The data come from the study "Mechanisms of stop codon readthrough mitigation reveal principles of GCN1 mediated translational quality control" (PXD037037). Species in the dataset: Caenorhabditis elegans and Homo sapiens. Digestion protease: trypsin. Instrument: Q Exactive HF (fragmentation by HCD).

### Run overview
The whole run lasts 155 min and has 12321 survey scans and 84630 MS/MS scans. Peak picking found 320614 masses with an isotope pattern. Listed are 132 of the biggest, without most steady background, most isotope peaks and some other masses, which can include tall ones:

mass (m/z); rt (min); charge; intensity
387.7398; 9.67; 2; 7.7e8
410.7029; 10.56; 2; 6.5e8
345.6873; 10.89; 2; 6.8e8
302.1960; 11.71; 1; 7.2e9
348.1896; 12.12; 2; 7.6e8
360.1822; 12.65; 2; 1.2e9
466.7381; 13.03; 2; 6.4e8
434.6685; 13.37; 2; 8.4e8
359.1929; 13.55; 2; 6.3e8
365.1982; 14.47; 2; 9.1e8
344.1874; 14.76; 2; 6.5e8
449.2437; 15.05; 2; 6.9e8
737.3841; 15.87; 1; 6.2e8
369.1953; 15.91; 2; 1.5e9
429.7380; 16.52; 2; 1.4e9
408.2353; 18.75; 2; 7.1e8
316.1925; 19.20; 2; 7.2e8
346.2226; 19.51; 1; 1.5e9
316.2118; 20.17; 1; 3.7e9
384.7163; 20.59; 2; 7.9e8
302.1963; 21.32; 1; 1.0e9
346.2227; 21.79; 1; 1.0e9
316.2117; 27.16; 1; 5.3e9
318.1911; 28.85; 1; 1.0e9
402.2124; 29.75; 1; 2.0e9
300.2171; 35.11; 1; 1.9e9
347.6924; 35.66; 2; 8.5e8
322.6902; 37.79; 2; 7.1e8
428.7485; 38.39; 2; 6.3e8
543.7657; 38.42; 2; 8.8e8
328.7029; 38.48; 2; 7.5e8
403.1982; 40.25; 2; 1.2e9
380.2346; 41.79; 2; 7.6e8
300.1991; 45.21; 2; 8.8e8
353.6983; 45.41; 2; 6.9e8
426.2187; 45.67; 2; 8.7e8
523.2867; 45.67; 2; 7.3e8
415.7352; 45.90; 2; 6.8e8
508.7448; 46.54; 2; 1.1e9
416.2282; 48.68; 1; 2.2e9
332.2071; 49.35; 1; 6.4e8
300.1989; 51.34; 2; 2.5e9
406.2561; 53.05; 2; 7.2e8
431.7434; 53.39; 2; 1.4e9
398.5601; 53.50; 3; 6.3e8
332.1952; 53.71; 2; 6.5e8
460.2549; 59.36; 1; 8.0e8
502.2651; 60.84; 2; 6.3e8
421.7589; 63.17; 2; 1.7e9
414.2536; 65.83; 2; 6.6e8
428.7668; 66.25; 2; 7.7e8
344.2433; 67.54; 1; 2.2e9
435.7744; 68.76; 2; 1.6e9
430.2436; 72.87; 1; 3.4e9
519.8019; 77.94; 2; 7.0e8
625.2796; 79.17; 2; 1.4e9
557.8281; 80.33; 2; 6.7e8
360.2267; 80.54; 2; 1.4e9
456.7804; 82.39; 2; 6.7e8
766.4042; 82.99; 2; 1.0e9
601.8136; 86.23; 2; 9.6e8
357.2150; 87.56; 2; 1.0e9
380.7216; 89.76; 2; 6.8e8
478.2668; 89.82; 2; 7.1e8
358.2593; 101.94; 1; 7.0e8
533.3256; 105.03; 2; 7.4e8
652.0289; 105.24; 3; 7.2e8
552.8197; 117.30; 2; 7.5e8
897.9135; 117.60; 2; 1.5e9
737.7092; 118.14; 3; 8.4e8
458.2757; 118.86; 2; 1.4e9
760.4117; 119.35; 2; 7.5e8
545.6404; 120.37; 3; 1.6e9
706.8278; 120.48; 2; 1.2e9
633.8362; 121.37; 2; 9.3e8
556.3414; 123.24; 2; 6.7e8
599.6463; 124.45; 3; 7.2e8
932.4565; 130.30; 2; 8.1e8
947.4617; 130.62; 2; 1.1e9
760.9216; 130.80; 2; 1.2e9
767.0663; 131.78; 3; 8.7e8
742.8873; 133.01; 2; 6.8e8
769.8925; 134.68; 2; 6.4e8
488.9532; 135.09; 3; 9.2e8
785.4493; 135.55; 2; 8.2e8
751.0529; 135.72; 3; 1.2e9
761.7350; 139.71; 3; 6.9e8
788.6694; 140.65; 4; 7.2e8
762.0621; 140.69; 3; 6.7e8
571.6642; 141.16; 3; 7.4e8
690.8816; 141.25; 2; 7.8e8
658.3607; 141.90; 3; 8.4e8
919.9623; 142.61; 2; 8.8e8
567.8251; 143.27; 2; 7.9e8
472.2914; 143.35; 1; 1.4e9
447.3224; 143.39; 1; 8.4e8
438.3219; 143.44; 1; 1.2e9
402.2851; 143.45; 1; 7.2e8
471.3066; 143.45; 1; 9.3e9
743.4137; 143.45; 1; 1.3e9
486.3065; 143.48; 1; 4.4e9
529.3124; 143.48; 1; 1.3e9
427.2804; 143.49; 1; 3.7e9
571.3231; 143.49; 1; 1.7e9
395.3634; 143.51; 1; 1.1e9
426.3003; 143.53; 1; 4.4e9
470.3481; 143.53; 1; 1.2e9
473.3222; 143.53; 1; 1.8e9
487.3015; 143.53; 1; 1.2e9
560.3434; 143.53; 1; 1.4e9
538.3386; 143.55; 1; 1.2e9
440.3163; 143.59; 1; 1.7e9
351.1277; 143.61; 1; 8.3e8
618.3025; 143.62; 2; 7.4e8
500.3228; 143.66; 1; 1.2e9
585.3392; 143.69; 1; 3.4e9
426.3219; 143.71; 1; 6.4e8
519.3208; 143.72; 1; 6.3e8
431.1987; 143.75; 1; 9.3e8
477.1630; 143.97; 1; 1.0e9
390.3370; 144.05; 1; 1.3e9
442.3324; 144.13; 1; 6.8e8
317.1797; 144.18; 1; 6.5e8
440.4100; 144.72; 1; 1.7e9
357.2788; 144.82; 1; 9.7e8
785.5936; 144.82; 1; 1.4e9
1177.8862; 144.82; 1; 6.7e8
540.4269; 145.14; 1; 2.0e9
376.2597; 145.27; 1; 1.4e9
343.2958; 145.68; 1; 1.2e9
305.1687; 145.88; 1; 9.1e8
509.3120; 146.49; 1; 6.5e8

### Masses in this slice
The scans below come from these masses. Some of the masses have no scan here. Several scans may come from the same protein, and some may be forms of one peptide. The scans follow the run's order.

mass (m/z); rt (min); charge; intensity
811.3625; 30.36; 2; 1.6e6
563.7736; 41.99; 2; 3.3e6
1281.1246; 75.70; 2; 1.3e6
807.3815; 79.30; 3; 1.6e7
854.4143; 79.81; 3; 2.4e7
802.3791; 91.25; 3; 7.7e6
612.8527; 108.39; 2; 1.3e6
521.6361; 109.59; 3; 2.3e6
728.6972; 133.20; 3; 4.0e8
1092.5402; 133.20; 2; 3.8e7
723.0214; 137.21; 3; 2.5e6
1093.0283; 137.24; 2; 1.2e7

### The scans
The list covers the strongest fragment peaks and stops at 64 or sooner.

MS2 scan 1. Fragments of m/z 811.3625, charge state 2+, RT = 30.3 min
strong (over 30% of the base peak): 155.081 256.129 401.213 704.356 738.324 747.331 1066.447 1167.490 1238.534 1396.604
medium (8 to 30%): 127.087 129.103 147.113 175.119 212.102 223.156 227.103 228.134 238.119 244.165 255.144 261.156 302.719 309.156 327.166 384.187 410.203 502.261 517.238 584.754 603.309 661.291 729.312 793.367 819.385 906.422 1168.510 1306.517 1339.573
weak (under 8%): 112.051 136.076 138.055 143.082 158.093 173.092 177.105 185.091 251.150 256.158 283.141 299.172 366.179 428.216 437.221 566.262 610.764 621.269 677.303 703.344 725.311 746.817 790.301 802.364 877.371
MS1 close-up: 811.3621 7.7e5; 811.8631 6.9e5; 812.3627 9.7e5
Assigned peaks: 127.087: internal PG-CO | 155.081: internal PG | 158.093: y1-NH3 | 173.092: internal TA | 175.119: y1 | 227.103: internal PE | 238.119: internal PGT-H2O | 255.144: a4 | 256.129: internal PGT | 283.141: b4 | 327.166: internal APGT | 366.179: b5-H2O | 384.187: b5 | 401.213: y3 | 428.216: internal PGTAT | 502.261: y4 | 603.309: y5 | 610.764: y11-H2O^2+ | 661.291: y12-H2O^2+ | 704.356: y6 | 738.324: y14-H2O^2+ | 747.331: y14^2+ | 802.364: prec-H2O^2+ | 819.385: y7 | 906.422: y8 | 1066.447: y9 | 1167.490: y10 | 1238.534: y11 | 1339.573: y12 | 1396.604: y13
Best candidate: GAPGTATC[Carbamidomethyl]SDTTTPER (99%)

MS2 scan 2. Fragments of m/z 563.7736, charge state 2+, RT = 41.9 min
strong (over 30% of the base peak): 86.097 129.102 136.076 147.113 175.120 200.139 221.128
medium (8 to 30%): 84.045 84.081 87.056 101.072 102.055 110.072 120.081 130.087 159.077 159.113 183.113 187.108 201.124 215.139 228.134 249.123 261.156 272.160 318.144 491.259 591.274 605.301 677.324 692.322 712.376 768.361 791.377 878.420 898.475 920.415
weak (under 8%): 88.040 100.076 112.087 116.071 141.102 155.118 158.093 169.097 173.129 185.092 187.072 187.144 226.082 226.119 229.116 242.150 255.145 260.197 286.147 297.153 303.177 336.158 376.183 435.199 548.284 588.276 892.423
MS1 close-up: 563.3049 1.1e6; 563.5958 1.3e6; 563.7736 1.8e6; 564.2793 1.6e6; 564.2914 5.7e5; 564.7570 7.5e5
Assigned peaks: 84.081: immonium K-NH3 | 87.056: immonium N | 88.040: immonium D | 120.081: immonium F | 129.102: y1-H2O | 130.087: y1-NH3 | 147.113: y1 | 221.128: a2 | 249.123: b2 | 261.156: y2 | 318.144: b3-H2O | 336.158: b3 | 376.183: y3 | 591.274: y6 | 692.322: y7 | 878.420: y9
Best candidate: TFSVTGSADNK (99%)

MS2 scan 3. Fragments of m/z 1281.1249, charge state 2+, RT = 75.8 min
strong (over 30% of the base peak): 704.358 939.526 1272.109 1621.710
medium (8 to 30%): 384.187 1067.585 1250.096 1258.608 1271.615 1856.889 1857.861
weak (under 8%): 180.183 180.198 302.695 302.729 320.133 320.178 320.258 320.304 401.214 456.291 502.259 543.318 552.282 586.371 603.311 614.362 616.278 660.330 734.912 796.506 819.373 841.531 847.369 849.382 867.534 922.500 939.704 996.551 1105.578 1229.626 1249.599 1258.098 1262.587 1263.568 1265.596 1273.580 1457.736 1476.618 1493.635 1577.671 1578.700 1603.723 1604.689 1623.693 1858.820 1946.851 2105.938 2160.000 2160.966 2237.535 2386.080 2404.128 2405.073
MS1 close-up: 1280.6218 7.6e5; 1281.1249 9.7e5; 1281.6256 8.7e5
Assigned peaks: 384.187: y3-NH3 | 401.214: y3 | 456.291: b4 | 502.259: y4 | 543.318: b5 | 586.371: a6 | 603.311: y5 | 614.362: b6 | 704.358: y6 | 819.373: y7 | 922.500: b9-NH3 | 939.526: b9 | 996.551: b10 | 1067.585: b11 | 1271.615: prec-H2O^2+ | 1272.109: prec-NH3^2+ | 1476.618: y14-NH3 | 1493.635: y14 | 1603.723: y16-H2O | 1604.689: y16-NH3 | 1621.710: y16 | 1856.889: b19 | 1946.851: y19 | 2160.000: b22 | 2386.080: b24 | 2404.128: y24
Best candidate: RTVVSAPIDGAPGTATC[Carbamidomethyl]SDTTTPER as its M+1 isotope (99%)

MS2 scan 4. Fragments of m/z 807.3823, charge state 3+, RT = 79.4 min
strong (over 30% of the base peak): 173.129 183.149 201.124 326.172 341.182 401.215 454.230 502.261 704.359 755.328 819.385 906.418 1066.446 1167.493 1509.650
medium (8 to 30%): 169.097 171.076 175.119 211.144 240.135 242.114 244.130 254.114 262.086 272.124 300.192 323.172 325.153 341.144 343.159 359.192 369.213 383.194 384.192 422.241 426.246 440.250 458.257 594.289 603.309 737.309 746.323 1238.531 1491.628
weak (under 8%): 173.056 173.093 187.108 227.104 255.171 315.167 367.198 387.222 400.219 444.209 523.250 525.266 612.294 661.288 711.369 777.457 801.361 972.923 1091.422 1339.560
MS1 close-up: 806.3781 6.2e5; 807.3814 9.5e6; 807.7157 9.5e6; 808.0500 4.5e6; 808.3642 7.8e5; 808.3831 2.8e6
Compared with scan 1, this peptide measures about 798.41 Da heavier. Recurring here: scan 1's y4, y5, y6, y7, y8, y9, y10 and y11.
Assigned peaks: 169.097: internal AP | 171.076: internal P[Oxidation]G | 173.056: internal DG | 173.093: internal TA | 173.129: a2 | 175.119: y1 | 183.149: internal PI-CO | 187.108: internal VS | 201.124: b2 | 211.144: internal PI | 227.104: internal PE | 242.114: internal GAP[Oxidation] | 254.114: internal P[Oxidation]GT-H2O | 262.086: internal TC[Carbamidomethyl] | 272.124: internal P[Oxidation]GT | 300.192: b3 | 326.172: internal PID | 343.159: internal AP[Oxidation]GT | 369.213: b4-H2O | 383.194: internal PIDG | 384.192: y3-NH3 | 387.222: b4 | 401.215: y3 | 440.250: b5-H2O | 444.209: internal P[Oxidation]GTAT | 454.230: internal PIDGA | 458.257: b5 | 502.261: y4 | 603.309: y5 | 661.288: y12-H2O^2+ | 704.359: y6 | 746.323: y14-H2O^2+ | 755.328: y14^2+ | 819.385: y7 | 906.418: y8 | 1066.446: y9 | 1167.493: y10 | 1238.531: y11 | 1491.628: y14-H2O | 1509.650: y14
Best candidate: TVVSAPIDGAP[Oxidation]GTATC[Carbamidomethyl]SDTTTPER (70%)

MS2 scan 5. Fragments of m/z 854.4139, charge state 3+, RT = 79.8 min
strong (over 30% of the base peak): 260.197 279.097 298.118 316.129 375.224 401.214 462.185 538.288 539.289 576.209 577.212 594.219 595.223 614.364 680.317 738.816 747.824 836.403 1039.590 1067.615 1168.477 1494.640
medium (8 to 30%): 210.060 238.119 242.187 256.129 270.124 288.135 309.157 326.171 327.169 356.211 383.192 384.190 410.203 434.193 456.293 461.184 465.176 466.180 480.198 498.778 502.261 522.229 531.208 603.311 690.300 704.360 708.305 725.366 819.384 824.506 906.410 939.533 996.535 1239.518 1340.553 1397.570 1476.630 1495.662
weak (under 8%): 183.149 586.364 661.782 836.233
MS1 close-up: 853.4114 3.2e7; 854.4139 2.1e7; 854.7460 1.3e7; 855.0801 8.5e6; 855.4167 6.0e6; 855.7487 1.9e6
Assigned peaks: nothing assigned
Best candidate: unknown

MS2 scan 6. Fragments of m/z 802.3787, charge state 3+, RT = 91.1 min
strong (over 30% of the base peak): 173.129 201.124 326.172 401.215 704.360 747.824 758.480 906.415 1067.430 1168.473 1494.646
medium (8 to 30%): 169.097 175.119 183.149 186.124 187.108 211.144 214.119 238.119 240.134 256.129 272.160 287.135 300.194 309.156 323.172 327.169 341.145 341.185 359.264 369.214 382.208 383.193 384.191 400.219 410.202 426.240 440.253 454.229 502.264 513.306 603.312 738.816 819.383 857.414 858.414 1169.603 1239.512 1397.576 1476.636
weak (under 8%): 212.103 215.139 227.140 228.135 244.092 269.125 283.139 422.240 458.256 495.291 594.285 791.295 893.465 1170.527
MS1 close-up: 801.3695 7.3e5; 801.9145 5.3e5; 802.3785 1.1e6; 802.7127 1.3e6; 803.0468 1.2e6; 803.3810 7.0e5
Assigned peaks: nothing assigned
Best candidate: no confident match

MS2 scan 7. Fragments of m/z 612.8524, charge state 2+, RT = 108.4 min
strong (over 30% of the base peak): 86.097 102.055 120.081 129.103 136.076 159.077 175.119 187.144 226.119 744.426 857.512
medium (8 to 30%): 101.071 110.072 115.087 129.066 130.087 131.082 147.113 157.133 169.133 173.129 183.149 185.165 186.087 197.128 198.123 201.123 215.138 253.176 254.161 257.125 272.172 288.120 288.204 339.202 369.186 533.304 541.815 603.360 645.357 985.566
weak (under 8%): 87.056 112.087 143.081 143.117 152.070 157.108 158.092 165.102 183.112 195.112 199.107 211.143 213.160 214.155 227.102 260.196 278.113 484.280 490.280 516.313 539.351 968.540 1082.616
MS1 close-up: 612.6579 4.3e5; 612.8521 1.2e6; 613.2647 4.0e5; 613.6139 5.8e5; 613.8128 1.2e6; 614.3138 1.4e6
Assigned peaks: 86.097: immonium L/I | 101.071: immonium Q | 102.055: immonium E | 112.087: immonium R-NH3 | 115.087: a2 | 143.081: b2 | 157.108: y1-H2O | 158.092: y1-NH3 | 175.119: y1 | 339.202: internal PQI | 484.280: y8-H2O^2+ | 516.313: y4 | 533.304: y9-NH3^2+ | 541.815: y9^2+ | 645.357: y5 | 744.426: y6 | 857.512: y7 | 968.540: y8-NH3 | 985.566: y8 | 1082.616: y9
Best candidate: AAPQIVEVIER (99%)

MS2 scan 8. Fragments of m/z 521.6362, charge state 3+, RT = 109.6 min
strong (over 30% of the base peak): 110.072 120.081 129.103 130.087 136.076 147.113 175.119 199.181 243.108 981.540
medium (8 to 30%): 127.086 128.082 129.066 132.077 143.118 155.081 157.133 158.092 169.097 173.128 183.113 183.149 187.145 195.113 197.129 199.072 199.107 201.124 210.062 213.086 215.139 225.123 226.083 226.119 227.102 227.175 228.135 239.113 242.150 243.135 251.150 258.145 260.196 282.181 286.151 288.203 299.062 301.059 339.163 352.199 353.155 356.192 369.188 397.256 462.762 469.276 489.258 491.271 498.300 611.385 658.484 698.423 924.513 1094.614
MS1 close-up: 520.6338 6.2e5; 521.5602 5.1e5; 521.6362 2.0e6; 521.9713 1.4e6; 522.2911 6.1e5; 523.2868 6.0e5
Assigned peaks: 110.072: immonium H | 129.103: y1-H2O | 130.087: y1-NH3 | 147.113: y1 | 199.181: a2 | 227.175: b2 | 260.196: y2 | 352.199: internal LTH | 356.192: internal LNQ | 397.256: y3 | 462.762: y8^2+ | 469.276: b4 | 491.271: y9^2+ | 498.300: y4 | 611.385: y5 | 698.423: y6 | 924.513: y8 | 981.540: y9 | 1094.614: y10
Best candidate: ILNQLGPESLTHLK (99%)

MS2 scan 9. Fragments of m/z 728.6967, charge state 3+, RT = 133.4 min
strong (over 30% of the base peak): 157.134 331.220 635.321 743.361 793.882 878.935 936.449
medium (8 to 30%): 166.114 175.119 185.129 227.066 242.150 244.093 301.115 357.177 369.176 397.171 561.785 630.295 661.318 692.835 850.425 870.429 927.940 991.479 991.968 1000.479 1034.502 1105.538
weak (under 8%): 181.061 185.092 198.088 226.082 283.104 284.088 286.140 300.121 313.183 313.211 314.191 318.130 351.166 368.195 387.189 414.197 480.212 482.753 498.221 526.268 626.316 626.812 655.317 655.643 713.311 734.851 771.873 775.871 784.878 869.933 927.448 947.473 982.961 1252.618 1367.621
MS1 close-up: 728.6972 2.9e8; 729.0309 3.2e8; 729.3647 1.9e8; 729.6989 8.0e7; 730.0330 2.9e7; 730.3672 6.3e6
Assigned peaks: 157.134: a2 | 166.114: y2^2+ | 175.119: y1 | 185.129: b2 | 242.150: internal LQ | 244.093: internal QD | 286.140: internal DGL | 300.121: internal TTD-H2O | 301.115: internal QDG | 313.211: y2-H2O | 314.191: y2-NH3 | 318.130: internal TTD | 331.220: y2 | 357.177: internal LQD | 387.189: internal DGLT | 414.197: internal LQDG | 482.753: y8^2+ | 526.268: y9^2+ | 561.785: y10^2+ | 626.316: y11-H2O^2+ | 626.812: y11-NH3^2+ | 630.295: y5-NH3 | 635.321: y11^2+ | 692.835: y12^2+ | 734.851: y13-NH3^2+ | 743.361: y13^2+ | 784.878: y14-H2O^2+ | 793.882: y14^2+ | 850.425: y15^2+ | 869.933: y16-H2O^2+ | 870.429: y16-NH3^2+ | 878.935: y16^2+ | 927.448: y17-H2O^2+ | 927.940: y17-NH3^2+ | 936.449: y17^2+ | 947.473: y8-NH3 | 991.479: y18-H2O^2+ | 991.968: y18-NH3^2+ | 1000.479: y18^2+ | 1034.502: y9-NH3 | 1105.538: y10-NH3 | 1252.618: y11-NH3
Best candidate: ALQDGLTTDFASGFISNDRR (99%)

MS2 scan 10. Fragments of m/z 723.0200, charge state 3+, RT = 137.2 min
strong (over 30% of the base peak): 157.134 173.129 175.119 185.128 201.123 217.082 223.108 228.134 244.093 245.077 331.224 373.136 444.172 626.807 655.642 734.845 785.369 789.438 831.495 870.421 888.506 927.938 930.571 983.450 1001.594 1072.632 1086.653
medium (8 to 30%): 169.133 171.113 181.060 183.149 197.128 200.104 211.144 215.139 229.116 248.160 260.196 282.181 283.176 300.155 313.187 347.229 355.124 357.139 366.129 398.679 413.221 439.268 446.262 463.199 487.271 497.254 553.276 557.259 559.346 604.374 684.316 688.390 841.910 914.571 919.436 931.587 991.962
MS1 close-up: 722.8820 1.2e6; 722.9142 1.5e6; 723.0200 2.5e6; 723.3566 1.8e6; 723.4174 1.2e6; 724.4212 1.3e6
Relative to scan 9, this peptide measures about 17.03 Da lighter. Recurring here: that scan's b2 and y1. Shifted by that mass, divided by the ion's charge: scan 9's y10^2+ to 553.276, y11^2+ to 626.807, y12^2+ to 684.316, y13^2+ to 734.845, y14^2+ to 785.369.
Assigned peaks: 157.134: a2 | 175.119: y1 | 185.128: b2 | 313.187: b3 | 553.276: y10^2+ | 626.807: y11^2+ | 684.316: y12^2+ | 734.845: y13^2+ | 785.369: y14^2+ | 841.910: y15^2+ | 870.421: y16^2+ | 927.938: y17^2+ | 983.450: y18-NH3^2+ | 991.962: y18^2+
Best candidate: ALQDGLTTDFASGFISN[Ammonia-loss]DRR (65%)

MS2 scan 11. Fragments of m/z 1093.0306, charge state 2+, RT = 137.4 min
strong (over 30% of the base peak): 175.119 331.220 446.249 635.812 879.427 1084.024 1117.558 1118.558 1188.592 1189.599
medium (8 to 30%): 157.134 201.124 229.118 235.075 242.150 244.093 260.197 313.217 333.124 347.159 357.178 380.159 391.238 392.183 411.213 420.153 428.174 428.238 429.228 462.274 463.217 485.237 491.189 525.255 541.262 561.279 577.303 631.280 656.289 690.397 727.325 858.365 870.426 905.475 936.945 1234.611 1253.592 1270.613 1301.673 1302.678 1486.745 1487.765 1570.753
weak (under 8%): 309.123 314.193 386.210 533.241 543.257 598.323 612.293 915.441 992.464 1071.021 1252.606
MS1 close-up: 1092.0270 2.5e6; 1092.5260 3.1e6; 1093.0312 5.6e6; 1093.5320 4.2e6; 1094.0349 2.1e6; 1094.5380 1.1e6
Relative to scan 9, the neutral mass is about 0.98 Da heavier. The peaks in common include that scan's y1 and y2. Moved by the same mass, divided by the ion's charge: scan 9's y11^2+ to 635.812, y16^2+ to 879.427, y17^2+ to 936.945.
Assigned peaks: 157.134: a2 | 175.119: y1 | 201.124: internal IS | 242.150: internal LQ | 244.093: internal QD | 314.193: y2-NH3 | 331.220: y2 | 357.178: internal LQD | 428.238: y3-H2O | 429.228: y3-NH3 | 446.249: y3 | 463.217: internal FISN[Deamidated] | 485.237: b5 | 543.257: y4-H2O | 561.279: y4 | 598.323: b6 | 631.280: y5-NH3 | 635.812: y11^2+ | 870.426: y16-H2O^2+ | 879.427: y16^2+ | 915.441: b9 | 936.945: y17^2+ | 992.464: y18-NH3^2+ | 1084.024: prec-H2O^2+ | 1252.606: y11-H2O | 1253.592: y11-NH3 | 1270.613: y11
Best candidate: ALQDGLTTDFASGFISN[Deamidated]DRR (90%)

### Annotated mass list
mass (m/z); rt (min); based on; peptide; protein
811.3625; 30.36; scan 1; GAPGTATC[Carbamidomethyl]SDTTTPER; Secreted protein (Q23258)
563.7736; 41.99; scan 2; TFSVTGSADNK; icd-1
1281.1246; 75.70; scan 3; RTVVSAPIDGAPGTATC[Carbamidomethyl]SDTTTPER as its M+1 isotope; Secreted protein (Q23258)
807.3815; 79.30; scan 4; TVVSAPIDGAP[Oxidation]GTATC[Carbamidomethyl]SDTTTPER (uncertain); Secreted protein (Q23258), if the peptide is right
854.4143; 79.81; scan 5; unknown; -
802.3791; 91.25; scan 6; unknown; -
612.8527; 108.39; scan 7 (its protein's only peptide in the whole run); AAPQIVEVIER; pcf-11 (rests on one peptide)
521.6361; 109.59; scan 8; ILNQLGPESLTHLK; icd-1
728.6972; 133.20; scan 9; ALQDGLTTDFASGFISNDRR; Secreted protein (Q23258)
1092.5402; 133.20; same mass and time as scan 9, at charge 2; ALQDGLTTDFASGFISNDRR; Secreted protein (Q23258)
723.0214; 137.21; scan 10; ALQDGLTTDFASGFISN[Ammonia-loss]DRR (uncertain); Secreted protein (Q23258), if the peptide is right
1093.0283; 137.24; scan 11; ALQDGLTTDFASGFISN[Deamidated]DRR; Secreted protein (Q23258)

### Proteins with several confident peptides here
- Scans 1, 3, 9 and 11: 3 peptides of Secreted protein (CELE_ZC373.2, Q23258). These scans cover residues 28-52 and 61-80 of its 104 residues. Scans 4 and 10 may belong here too.
- Scans 2 and 8: 2 peptides of Transcription factor BTF3 homolog (icd-1, Q18885). These scans cover residues 89-99 and 108-121 of its 161 residues.